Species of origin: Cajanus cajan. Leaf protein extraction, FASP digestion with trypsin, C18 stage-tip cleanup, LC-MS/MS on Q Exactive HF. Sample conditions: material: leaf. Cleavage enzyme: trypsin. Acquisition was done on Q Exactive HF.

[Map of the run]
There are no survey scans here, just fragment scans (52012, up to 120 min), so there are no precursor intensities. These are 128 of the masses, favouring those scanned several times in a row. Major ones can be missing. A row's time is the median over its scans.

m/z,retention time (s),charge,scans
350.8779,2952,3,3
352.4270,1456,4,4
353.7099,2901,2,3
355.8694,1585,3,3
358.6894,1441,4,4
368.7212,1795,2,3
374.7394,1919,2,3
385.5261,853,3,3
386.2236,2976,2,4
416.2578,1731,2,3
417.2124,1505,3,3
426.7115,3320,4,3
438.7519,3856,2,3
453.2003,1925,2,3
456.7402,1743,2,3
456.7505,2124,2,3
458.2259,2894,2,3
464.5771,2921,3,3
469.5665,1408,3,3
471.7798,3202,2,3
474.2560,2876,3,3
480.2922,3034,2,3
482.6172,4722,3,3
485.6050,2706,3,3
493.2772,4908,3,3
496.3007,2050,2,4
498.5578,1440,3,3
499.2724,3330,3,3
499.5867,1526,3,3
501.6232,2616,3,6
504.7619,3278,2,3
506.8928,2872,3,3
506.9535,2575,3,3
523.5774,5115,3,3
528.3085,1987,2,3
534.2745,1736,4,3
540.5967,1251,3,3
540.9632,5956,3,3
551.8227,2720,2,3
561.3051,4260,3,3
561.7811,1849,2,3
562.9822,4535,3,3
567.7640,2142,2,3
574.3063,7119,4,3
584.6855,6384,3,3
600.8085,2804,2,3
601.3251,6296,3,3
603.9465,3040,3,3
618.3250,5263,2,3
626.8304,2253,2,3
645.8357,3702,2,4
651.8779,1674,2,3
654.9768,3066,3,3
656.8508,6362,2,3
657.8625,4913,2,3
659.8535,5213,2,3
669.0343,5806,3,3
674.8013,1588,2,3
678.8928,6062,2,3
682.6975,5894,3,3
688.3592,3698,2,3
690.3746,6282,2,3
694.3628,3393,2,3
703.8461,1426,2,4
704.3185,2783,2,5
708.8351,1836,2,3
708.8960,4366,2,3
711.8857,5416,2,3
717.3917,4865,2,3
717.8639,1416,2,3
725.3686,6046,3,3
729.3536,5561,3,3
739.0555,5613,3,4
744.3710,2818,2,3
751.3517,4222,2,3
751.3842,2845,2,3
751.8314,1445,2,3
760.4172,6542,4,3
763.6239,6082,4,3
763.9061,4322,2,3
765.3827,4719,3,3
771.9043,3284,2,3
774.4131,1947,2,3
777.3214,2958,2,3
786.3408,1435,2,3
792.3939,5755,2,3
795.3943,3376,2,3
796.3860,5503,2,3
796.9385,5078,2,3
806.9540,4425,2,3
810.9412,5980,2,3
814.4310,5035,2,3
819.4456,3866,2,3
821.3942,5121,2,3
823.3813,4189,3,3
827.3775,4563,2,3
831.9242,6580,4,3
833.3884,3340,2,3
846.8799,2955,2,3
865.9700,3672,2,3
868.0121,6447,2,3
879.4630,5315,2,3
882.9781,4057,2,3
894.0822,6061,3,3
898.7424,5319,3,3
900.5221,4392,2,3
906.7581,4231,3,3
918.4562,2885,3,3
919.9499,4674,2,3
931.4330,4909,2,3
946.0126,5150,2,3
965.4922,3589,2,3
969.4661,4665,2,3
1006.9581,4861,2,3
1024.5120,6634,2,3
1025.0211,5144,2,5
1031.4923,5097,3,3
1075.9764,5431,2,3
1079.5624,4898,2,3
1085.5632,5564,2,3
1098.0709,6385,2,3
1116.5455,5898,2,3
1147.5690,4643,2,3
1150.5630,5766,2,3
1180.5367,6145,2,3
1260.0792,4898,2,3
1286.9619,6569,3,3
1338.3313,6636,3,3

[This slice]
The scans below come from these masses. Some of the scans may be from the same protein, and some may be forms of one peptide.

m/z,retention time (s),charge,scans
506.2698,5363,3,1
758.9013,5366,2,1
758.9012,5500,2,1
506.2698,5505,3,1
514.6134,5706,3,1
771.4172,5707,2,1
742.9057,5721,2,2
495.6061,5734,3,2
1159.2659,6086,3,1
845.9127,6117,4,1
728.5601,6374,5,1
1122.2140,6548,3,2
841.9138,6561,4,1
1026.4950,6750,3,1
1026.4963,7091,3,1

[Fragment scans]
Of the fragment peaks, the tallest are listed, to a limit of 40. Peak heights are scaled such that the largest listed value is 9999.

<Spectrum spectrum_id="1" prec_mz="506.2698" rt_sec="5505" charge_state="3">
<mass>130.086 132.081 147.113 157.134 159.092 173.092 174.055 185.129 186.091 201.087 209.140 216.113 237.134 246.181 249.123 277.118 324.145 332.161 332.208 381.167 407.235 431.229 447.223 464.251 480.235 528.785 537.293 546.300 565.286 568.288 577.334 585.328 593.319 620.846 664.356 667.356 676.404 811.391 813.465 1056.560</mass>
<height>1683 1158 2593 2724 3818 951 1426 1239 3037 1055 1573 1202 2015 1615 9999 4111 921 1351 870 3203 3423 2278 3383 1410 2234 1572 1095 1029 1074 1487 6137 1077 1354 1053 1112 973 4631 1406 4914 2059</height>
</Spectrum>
Best candidate: FEALGWHVIW(+31.99)VK
Match confidence: 0.90
Other contenders: nothing close
From: transketolase (KK1_031309, A0A151RWZ7)
Interpreted peaks:
m/z 130.086: y1-NH3
m/z 147.113: y1
m/z 157.134: int. AL-CO
m/z 159.092: imm. W
m/z 173.092: int. EA-CO
m/z 185.129: int. AL
m/z 201.087: int. EA
m/z 209.140: int. HV-CO
m/z 237.134: int. HV
m/z 246.181: y2
m/z 249.123: a2
m/z 277.118: b2
m/z 324.145: int. WH
m/z 332.161: int. IW(+31.99)
m/z 381.167: int. GWH
m/z 407.235: y6++
m/z 431.229: int. VIW(+31.99)
m/z 447.223: y3-NH3
m/z 464.251: y3
m/z 480.235: int. GWHV
m/z 528.785: y8++
m/z 568.288: int. HVIW(+31.99)
m/z 577.334: y4
m/z 585.328: y9++
m/z 620.846: y10++
m/z 676.404: y5
m/z 813.465: y6
m/z 1056.560: y8

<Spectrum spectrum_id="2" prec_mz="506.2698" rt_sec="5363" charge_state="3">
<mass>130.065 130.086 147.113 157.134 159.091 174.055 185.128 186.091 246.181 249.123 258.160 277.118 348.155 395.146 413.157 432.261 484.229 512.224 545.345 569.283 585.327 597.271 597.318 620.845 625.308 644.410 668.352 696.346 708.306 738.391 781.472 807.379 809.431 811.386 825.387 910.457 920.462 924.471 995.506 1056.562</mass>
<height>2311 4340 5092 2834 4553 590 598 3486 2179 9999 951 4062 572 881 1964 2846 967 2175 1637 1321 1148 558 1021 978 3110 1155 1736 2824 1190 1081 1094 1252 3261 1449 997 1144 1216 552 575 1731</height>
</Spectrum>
Same precursor as scan 1, but 2 min earlier. A modification may sit on another residue here, which would move the fragments between the two sites. Shared peaks include that scan's b2, y1, y2, y8, y9++ and y10++.
Best candidate: FEALGW(+31.99)HVIWVK
Match confidence: 0.90
Other contenders: nothing close
From: transketolase (KK1_031309, A0A151RWZ7)
Interpreted peaks:
m/z 130.086: y1-NH3
m/z 147.113: y1
m/z 157.134: int. AL-CO
m/z 159.091: imm. W
m/z 185.128: int. AL
m/z 246.181: y2
m/z 249.123: a2
m/z 277.118: b2
m/z 348.155: b3
m/z 413.157: int. GW(+31.99)H
m/z 432.261: y3
m/z 512.224: int. GW(+31.99)HV
m/z 545.345: y4
m/z 585.327: y9++
m/z 620.845: y10++
m/z 644.410: y5
m/z 781.472: y6
m/z 1056.562: y8

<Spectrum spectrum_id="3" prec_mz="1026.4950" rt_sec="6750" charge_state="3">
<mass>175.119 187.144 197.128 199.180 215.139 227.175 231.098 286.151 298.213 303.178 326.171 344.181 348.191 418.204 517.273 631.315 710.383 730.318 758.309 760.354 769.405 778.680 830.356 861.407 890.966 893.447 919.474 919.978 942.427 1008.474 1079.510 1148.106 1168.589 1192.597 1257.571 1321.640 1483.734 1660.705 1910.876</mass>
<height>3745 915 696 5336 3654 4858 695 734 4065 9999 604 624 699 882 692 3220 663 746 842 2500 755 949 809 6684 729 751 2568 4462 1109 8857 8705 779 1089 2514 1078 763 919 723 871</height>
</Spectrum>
Best candidate: LIALYDDNHISIDGDTEIAFTENVDQR
Match confidence: 0.99
Other contenders: nothing close
From: transketolase (KK1_031309, A0A151RWZ7)
Interpreted peaks:
m/z 175.119: y1
m/z 199.180: a2
m/z 227.175: b2
m/z 231.098: int. TE
m/z 286.151: y2-NH3
m/z 298.213: b3
m/z 303.178: y2
m/z 326.171: int. TEI-H2O
m/z 344.181: int. TEI
m/z 348.191: int. ALY
m/z 418.204: y3
m/z 517.273: y4
m/z 631.315: y5
m/z 760.354: y6
m/z 861.407: y7
m/z 1008.474: y8
m/z 1079.510: y9
m/z 1168.589: b10
m/z 1192.597: y10
m/z 1321.640: y11
m/z 1483.734: b13

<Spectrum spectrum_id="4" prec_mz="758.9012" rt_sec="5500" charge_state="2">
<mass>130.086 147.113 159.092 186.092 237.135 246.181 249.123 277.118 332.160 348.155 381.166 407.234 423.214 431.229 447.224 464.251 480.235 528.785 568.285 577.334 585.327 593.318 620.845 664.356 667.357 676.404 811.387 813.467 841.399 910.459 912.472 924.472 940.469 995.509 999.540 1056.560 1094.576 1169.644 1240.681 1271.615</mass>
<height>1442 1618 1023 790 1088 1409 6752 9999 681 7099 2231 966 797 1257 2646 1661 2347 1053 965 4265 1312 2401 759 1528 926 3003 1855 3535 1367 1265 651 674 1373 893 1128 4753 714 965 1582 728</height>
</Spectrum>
Same neutral mass as scan 1, at another charge and at about the same time. The peaks in common include scan 1's y4, y5, y6, y6++, y8, y8++, y9++ and y10++.
Best candidate: FEALGWHVIW(+31.99)VK
Match confidence: 0.90
Other contenders: nothing close
From: transketolase (KK1_031309, A0A151RWZ7)
Interpreted peaks:
m/z 130.086: y1-NH3
m/z 147.113: y1
m/z 159.092: imm. W
m/z 237.135: int. HV
m/z 246.181: y2
m/z 249.123: a2
m/z 277.118: b2
m/z 332.160: int. IW(+31.99)
m/z 348.155: b3
m/z 381.166: int. GWH
m/z 407.234: y6++
m/z 423.214: int. WHV
m/z 431.229: int. VIW(+31.99)
m/z 447.224: y3-NH3
m/z 464.251: y3
m/z 480.235: int. GWHV
m/z 528.785: y8++
m/z 568.285: int. HVIW(+31.99)
m/z 577.334: y4
m/z 585.327: y9++
m/z 620.845: y10++
m/z 676.404: y5
m/z 813.467: y6
m/z 841.399: b7
m/z 912.472: a8
m/z 940.469: b8
m/z 999.540: y7
m/z 1056.560: y8
m/z 1169.644: y9
m/z 1240.681: y10
m/z 1271.615: b10

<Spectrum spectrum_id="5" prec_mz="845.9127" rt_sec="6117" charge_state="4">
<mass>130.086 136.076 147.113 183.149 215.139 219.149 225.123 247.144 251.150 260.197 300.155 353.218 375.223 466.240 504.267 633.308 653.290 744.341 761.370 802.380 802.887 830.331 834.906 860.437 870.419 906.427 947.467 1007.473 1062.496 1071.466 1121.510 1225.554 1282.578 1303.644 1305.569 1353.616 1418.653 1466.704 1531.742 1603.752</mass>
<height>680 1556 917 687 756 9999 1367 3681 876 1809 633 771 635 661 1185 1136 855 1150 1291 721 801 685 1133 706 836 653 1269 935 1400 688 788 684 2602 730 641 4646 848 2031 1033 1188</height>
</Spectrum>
Best candidate: FVLSAGHGC(+57.02)M(+15.99)LQYALLHLAGYDSVQEEDLK
Match confidence: 0.99
Other contenders: nothing close
From: transketolase (KK1_031309, A0A151RWZ7)
Interpreted peaks:
m/z 130.086: y1-NH3
m/z 136.076: imm. Y
m/z 147.113: y1
m/z 219.149: a2
m/z 247.144: b2
m/z 251.150: int. LH
m/z 260.197: y2
m/z 375.223: y3
m/z 504.267: y4
m/z 633.308: y5
m/z 744.341: y6-NH3
m/z 761.370: y6
m/z 802.380: y14++
m/z 802.887: y14++ 13C
m/z 860.437: y7
m/z 947.467: y8
m/z 1062.496: y9
m/z 1225.554: y10
m/z 1282.578: y11
m/z 1353.616: y12
m/z 1466.704: y13
m/z 1603.752: y14

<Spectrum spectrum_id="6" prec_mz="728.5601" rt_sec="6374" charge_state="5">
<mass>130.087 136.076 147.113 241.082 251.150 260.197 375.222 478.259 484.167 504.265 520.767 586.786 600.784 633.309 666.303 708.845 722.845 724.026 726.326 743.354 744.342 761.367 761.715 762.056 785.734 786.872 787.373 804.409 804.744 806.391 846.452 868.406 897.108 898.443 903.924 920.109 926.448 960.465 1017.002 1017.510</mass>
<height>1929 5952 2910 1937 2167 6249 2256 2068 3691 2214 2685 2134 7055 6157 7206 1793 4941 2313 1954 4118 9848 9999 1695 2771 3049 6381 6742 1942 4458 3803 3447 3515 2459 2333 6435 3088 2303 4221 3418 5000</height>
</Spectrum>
Best candidate: DRFVLSAGHGC(+57.02)MLQYALLHLAGYDSVQEEDLK at M+3
Match confidence: 0.99
Other contenders: nothing close
From: transketolase (KK1_031309, A0A151RWZ7)
Interpreted peaks:
m/z 130.087: y1-NH3
m/z 136.076: imm. Y
m/z 147.113: y1
m/z 251.150: int. LH
m/z 260.197: y2
m/z 375.222: y3
m/z 504.265: y4
m/z 520.767: b10++
m/z 600.784: b11++
m/z 633.309: y5
m/z 666.303: b12++
m/z 722.845: b13++
m/z 724.026: b19+++
m/z 743.354: y6-H2O
m/z 744.342: y6-NH3
m/z 761.367: y6
m/z 761.715: b20+++
m/z 762.056: b20+++ 13C
m/z 786.872: b14++
m/z 787.373: b14++ 13C
m/z 804.409: b22+++
m/z 804.744: b22+++ 13C
m/z 846.452: b8
m/z 868.406: b15++
m/z 897.108: b24+++
m/z 903.924: b16++
m/z 960.465: b17++
m/z 1017.002: b18++
m/z 1017.510: b18++ 13C

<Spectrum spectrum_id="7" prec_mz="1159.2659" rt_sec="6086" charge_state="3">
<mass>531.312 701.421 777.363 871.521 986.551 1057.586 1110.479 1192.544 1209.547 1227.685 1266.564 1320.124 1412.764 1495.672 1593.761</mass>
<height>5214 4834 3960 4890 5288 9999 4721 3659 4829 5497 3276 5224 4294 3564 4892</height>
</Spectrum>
Best candidate: TPGHPENFETVGVEVTTGPLGQGIAN(+0.98)AVGLALAEK at M+1
Match confidence: 0.90
Other contenders: nothing close
From: transketolase (KK1_031309, A0A151RWZ7)
Interpreted peaks:
m/z 531.312: y5
m/z 701.421: y7
m/z 871.521: y9
m/z 986.551: y10
m/z 1057.586: y11
m/z 1110.479: b10
m/z 1192.544: b11-NH3
m/z 1209.547: b11
m/z 1227.685: y13
m/z 1266.564: b12
m/z 1412.764: y15
m/z 1593.761: b15

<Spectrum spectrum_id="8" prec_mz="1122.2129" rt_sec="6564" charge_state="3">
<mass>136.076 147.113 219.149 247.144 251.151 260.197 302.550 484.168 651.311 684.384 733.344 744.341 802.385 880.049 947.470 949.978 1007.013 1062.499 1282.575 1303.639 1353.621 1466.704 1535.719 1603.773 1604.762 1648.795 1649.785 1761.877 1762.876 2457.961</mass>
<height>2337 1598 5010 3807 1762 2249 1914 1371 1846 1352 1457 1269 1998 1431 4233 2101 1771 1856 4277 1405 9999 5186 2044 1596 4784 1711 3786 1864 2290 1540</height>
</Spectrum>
Compared with scan 5, this peptide measures about 16.00 Da lighter. The peaks in common include scan 5's y2, y8, y9, y11, y12, y13, y14 and y14++.
Best candidate: FVLSAGHGC(+57.02)MLQYALLHLAGYDSVQEEDLK
Match confidence: 0.90
Other contenders: nothing close
From: transketolase (KK1_031309, A0A151RWZ7)
Interpreted peaks:
m/z 136.076: imm. Y
m/z 147.113: y1
m/z 219.149: a2
m/z 247.144: b2
m/z 251.151: int. LH
m/z 260.197: y2
m/z 651.311: b12++
m/z 744.341: y6-NH3
m/z 802.385: y14++
m/z 947.470: y8
m/z 949.978: b17++
m/z 1062.499: y9
m/z 1282.575: y11
m/z 1353.621: y12
m/z 1466.704: y13
m/z 1535.719: b14
m/z 1603.773: y14
m/z 1648.795: b15
m/z 1761.877: b16
m/z 1762.876: b16 13C

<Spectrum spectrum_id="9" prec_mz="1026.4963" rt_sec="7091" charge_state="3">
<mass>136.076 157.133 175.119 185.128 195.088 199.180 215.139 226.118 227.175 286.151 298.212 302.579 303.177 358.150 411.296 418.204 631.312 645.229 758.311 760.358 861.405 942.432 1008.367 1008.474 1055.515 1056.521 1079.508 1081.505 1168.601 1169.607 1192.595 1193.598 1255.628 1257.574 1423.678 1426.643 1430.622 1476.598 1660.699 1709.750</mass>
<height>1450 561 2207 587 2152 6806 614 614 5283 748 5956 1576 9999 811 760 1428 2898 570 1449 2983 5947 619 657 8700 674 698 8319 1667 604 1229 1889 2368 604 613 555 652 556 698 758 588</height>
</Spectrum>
The same precursor as scan 3, but 6 min later. Shared peaks include that scan's y2, y3, y5, y6, y7, y8, y9 and y10.
Best candidate: LIALYDDNHISIDGDTEIAFTENVDQR
Match confidence: 0.99
Other contenders: nothing close
From: transketolase (KK1_031309, A0A151RWZ7)
Interpreted peaks:
m/z 136.076: imm. Y
m/z 157.133: int. IA-CO
m/z 175.119: y1
m/z 185.128: int. IA
m/z 199.180: a2
m/z 227.175: b2
m/z 286.151: y2-NH3
m/z 298.212: b3
m/z 303.177: y2
m/z 411.296: b4
m/z 418.204: y3
m/z 631.312: y5
m/z 760.358: y6
m/z 861.405: y7
m/z 1008.474: y8
m/z 1055.515: b9
m/z 1056.521: b9 13C
m/z 1079.508: y9
m/z 1168.601: b10
m/z 1192.595: y10
m/z 1193.598: y10 13C
m/z 1255.628: b11
m/z 1709.750: y15

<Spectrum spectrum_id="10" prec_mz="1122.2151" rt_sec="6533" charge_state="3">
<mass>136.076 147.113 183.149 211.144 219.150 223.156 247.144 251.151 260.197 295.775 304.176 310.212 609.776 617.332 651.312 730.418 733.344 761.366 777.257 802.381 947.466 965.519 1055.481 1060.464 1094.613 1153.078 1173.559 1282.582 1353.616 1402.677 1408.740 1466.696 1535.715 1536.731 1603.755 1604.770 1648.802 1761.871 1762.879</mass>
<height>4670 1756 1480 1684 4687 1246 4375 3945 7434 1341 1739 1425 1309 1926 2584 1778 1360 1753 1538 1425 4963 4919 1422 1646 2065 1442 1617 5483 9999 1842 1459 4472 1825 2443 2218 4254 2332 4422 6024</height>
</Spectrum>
Same precursor as scan 8. Recurring here: that scan's y1, y2, y8, y11, y12, y13, y14 and y14++.
Best candidate: FVLSAGHGC(+57.02)MLQYALLHLAGYDSVQEEDLK
Match confidence: 0.90
Other contenders: nothing close
From: transketolase (KK1_031309, A0A151RWZ7)
Interpreted peaks:
m/z 136.076: imm. Y
m/z 147.113: y1
m/z 219.150: a2
m/z 223.156: int. LH-CO
m/z 247.144: b2
m/z 251.151: int. LH
m/z 260.197: y2
m/z 651.312: b12++
m/z 761.366: y6
m/z 802.381: y14++
m/z 947.466: y8
m/z 1060.464: b10
m/z 1153.078: y20++
m/z 1173.559: b11
m/z 1282.582: y11
m/z 1353.616: y12
m/z 1466.696: y13
m/z 1535.715: b14
m/z 1603.755: y14
m/z 1604.770: y14 13C
m/z 1648.802: b15
m/z 1761.871: b16
m/z 1762.879: b16 13C

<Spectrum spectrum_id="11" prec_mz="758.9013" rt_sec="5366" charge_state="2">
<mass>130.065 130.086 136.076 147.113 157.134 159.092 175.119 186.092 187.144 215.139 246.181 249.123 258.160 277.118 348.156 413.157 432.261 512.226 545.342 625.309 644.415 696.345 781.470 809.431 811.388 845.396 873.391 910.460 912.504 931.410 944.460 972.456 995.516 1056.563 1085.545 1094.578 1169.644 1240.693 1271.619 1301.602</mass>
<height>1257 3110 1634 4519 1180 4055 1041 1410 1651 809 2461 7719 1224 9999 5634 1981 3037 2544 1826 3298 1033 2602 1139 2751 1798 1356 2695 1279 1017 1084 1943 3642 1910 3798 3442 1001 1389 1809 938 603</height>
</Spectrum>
The same precursor as scan 4, but 2 min earlier. A modification may sit on another residue here, which would move the fragments between the two sites. Shared peaks include that scan's b2, b3, b10, y1, y2, y8, y9 and y10.
Best candidate: FEALGW(+31.99)HVIWVK
Match confidence: 0.90
Other contenders: nothing close
From: transketolase (KK1_031309, A0A151RWZ7)
Interpreted peaks:
m/z 130.086: y1-NH3
m/z 147.113: y1
m/z 159.092: imm. W
m/z 246.181: y2
m/z 249.123: a2
m/z 277.118: b2
m/z 348.156: b3
m/z 413.157: int. GW(+31.99)H
m/z 432.261: y3
m/z 512.226: int. GW(+31.99)HV
m/z 545.342: y4
m/z 644.415: y5
m/z 781.470: y6
m/z 845.396: a7
m/z 873.391: b7
m/z 944.460: a8
m/z 972.456: b8
m/z 1056.563: y8
m/z 1085.545: b9
m/z 1169.644: y9
m/z 1240.693: y10
m/z 1271.619: b10

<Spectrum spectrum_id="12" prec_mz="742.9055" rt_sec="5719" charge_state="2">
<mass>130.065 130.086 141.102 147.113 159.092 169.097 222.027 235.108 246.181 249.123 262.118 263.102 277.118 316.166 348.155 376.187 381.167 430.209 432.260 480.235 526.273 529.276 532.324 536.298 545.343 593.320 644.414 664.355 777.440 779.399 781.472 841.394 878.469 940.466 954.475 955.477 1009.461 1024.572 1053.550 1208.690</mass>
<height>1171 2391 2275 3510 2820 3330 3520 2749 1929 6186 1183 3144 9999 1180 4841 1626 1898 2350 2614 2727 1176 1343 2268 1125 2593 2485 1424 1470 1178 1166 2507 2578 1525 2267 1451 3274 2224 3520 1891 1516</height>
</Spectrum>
Compared with scan 1, the neutral mass is about 31.99 Da lighter. Recurring here: that scan's b2, y1 and y2. Shifted by that mass: scan 1's y3 to 432.260, y4 to 545.343, y5 to 644.414, y6 to 781.472, y8 to 1024.572.
Best candidate: FEALGWHVIWVK
Match confidence: 0.99
Other contenders: nothing close
From: transketolase (KK1_031309, A0A151RWZ7)
Interpreted peaks:
m/z 130.086: y1-NH3
m/z 147.113: y1
m/z 159.092: imm. W
m/z 246.181: y2
m/z 249.123: a2
m/z 277.118: b2
m/z 348.155: b3
m/z 381.167: int. GWH
m/z 432.260: y3
m/z 480.235: int. GWHV
m/z 536.298: int. WHVI
m/z 545.343: y4
m/z 644.414: y5
m/z 781.472: y6
m/z 841.394: b7
m/z 940.466: b8
m/z 1024.572: y8
m/z 1053.550: b9
m/z 1208.690: y10

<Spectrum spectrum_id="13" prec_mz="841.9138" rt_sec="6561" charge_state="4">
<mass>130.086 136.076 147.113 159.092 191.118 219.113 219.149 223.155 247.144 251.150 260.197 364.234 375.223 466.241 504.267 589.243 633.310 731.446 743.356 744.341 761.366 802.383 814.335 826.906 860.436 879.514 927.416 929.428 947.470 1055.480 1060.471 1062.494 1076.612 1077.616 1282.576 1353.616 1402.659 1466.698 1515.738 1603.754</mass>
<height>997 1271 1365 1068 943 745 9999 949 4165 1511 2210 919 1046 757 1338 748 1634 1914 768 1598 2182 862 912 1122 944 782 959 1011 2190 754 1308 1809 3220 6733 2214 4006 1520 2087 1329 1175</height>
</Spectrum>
Same neutral mass as scan 10, in a different charge state and at about the same time. Recurring here: that scan's y2, y6, y8, y11, y12, y13, y14 and y14++.
Best candidate: FVLSAGHGC(+57.02)MLQYALLHLAGYDSVQEEDLK
Match confidence: 0.99
Other contenders: nothing close
From: transketolase (KK1_031309, A0A151RWZ7)
Interpreted peaks:
m/z 130.086: y1-NH3
m/z 136.076: imm. Y
m/z 147.113: y1
m/z 219.149: a2
m/z 223.155: int. LH-CO
m/z 247.144: b2
m/z 251.150: int. LH
m/z 260.197: y2
m/z 364.234: int. LLH
m/z 375.223: y3
m/z 504.267: y4
m/z 633.310: y5
m/z 743.356: y6-H2O
m/z 744.341: y6-NH3
m/z 761.366: y6
m/z 802.383: y14++
m/z 860.436: y7
m/z 929.428: b9
m/z 947.470: y8
m/z 1060.471: b10
m/z 1062.494: y9
m/z 1282.576: y11
m/z 1353.616: y12
m/z 1466.698: y13
m/z 1603.754: y14

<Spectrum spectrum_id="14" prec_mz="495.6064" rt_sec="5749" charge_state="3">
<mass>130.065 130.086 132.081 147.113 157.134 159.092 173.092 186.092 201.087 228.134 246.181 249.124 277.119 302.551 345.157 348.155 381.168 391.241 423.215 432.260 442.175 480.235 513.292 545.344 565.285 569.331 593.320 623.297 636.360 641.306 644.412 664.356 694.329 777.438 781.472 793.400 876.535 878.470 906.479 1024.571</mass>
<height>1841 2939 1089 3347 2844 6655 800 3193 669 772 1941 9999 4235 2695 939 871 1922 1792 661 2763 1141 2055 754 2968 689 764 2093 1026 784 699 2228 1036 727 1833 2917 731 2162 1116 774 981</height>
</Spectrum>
The same neutral mass as scan 12, at another charge. Recurring here: that scan's b3, y1, y2, y3, y4, y5, y6 and y8.
Best candidate: FEALGWHVIWVK
Match confidence: 0.99
Other contenders: nothing close
From: transketolase (KK1_031309, A0A151RWZ7)
Interpreted peaks:
m/z 130.086: y1-NH3
m/z 147.113: y1
m/z 159.092: imm. W
m/z 173.092: int. EA-CO
m/z 201.087: int. EA
m/z 246.181: y2
m/z 249.124: a2
m/z 277.119: b2
m/z 348.155: b3
m/z 381.168: int. GWH
m/z 391.241: y6++
m/z 423.215: int. WHV
m/z 432.260: y3
m/z 480.235: int. GWHV
m/z 545.344: y4
m/z 569.331: y9++
m/z 644.412: y5
m/z 781.472: y6
m/z 1024.571: y8

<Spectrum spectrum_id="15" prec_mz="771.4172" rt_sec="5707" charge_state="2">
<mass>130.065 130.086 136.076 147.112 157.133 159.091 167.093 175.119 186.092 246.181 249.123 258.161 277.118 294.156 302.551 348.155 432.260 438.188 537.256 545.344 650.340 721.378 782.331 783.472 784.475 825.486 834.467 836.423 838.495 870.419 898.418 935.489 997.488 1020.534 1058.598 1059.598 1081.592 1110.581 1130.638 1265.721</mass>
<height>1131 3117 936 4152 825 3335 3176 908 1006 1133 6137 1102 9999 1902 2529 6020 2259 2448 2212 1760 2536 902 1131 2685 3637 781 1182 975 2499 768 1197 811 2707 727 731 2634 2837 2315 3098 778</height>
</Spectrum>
Relative to scan 14, this peptide measures about 57.02 Da heavier. The peaks in common include scan 14's b2, b3, y1, y2, y3 and y4. Shifted by that mass: scan 14's y6 to 838.495, y8 to 1081.592.
Best candidate: FEALGWH(+57.02)VIWVK
Match confidence: 0.90
Other contenders: nothing close
From: transketolase (KK1_031309, A0A151RWZ7)
Interpreted peaks:
m/z 130.086: y1-NH3
m/z 147.112: y1
m/z 159.091: imm. W
m/z 246.181: y2
m/z 249.123: a2
m/z 277.118: b2
m/z 294.156: int. H(+57.02)V
m/z 348.155: b3
m/z 432.260: y3
m/z 438.188: int. GWH(+57.02)
m/z 537.256: int. GWH(+57.02)V
m/z 545.344: y4
m/z 838.495: y6
m/z 870.419: a7
m/z 898.418: b7
m/z 997.488: b8
m/z 1081.592: y8
m/z 1110.581: b9
m/z 1265.721: y10

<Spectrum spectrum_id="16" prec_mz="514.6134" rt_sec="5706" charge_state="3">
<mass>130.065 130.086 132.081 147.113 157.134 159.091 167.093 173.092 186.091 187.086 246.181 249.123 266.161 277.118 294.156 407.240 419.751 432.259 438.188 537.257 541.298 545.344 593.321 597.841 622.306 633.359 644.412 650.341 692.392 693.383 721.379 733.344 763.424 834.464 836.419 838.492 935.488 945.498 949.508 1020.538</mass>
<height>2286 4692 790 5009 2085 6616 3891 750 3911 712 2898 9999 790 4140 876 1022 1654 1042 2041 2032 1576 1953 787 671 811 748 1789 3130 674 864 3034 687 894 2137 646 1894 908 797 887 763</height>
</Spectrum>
The same neutral mass as scan 15, in a different charge state and at about the same time. The peaks in common include scan 15's b2, y1, y2, y3, y4 and y6.
Best candidate: FEALGWH(+57.02)VIWVK
Match confidence: 0.90
Other contenders: nothing close
From: transketolase (KK1_031309, A0A151RWZ7)
Interpreted peaks:
m/z 130.086: y1-NH3
m/z 147.113: y1
m/z 159.091: imm. W
m/z 246.181: y2
m/z 249.123: a2
m/z 266.161: int. H(+57.02)V-CO
m/z 277.118: b2
m/z 294.156: int. H(+57.02)V
m/z 407.240: int. H(+57.02)VI
m/z 419.751: y6++
m/z 432.259: y3
m/z 438.188: int. GWH(+57.02)
m/z 537.257: int. GWH(+57.02)V
m/z 541.298: y8++
m/z 545.344: y4
m/z 593.321: int. WH(+57.02)VI
m/z 597.841: y9++
m/z 633.359: y10++
m/z 644.412: y5
m/z 838.492: y6

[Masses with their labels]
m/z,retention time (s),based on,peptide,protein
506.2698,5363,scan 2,FEALGW(+31.99)HVIWVK,transketolase (A0A151RWZ7)
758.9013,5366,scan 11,FEALGW(+31.99)HVIWVK,transketolase (A0A151RWZ7)
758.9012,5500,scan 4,FEALGWHVIW(+31.99)VK,transketolase (A0A151RWZ7)
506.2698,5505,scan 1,FEALGWHVIW(+31.99)VK,transketolase (A0A151RWZ7)
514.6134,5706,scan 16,FEALGWH(+57.02)VIWVK,transketolase (A0A151RWZ7)
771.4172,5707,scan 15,FEALGWH(+57.02)VIWVK,transketolase (A0A151RWZ7)
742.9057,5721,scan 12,FEALGWHVIWVK,transketolase (A0A151RWZ7)
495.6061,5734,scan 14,FEALGWHVIWVK,transketolase (A0A151RWZ7)
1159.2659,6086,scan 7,TPGHPENFETVGVEVTTGPLGQGIAN(+0.98)AVGLALAEK at M+1,transketolase (A0A151RWZ7)
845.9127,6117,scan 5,FVLSAGHGC(+57.02)M(+15.99)LQYALLHLAGYDSVQEEDLK,transketolase (A0A151RWZ7)
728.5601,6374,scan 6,DRFVLSAGHGC(+57.02)MLQYALLHLAGYDSVQEEDLK at M+3,transketolase (A0A151RWZ7)
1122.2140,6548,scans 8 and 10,FVLSAGHGC(+57.02)MLQYALLHLAGYDSVQEEDLK,transketolase (A0A151RWZ7)
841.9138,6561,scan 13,FVLSAGHGC(+57.02)MLQYALLHLAGYDSVQEEDLK,transketolase (A0A151RWZ7)
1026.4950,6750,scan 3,LIALYDDNHISIDGDTEIAFTENVDQR,transketolase (A0A151RWZ7)
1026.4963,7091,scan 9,LIALYDDNHISIDGDTEIAFTENVDQR,transketolase (A0A151RWZ7)

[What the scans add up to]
- Scans 1, 2, 3, 4, 5, 6, 7, 8, 9, 10, 11, 12, 13, 14, 15 and 16: 5 peptides of transketolase (KK1_031309, A0A151RWZ7). These scans cover residues 139-170, 179-213 and 260-298 of its 745 residues.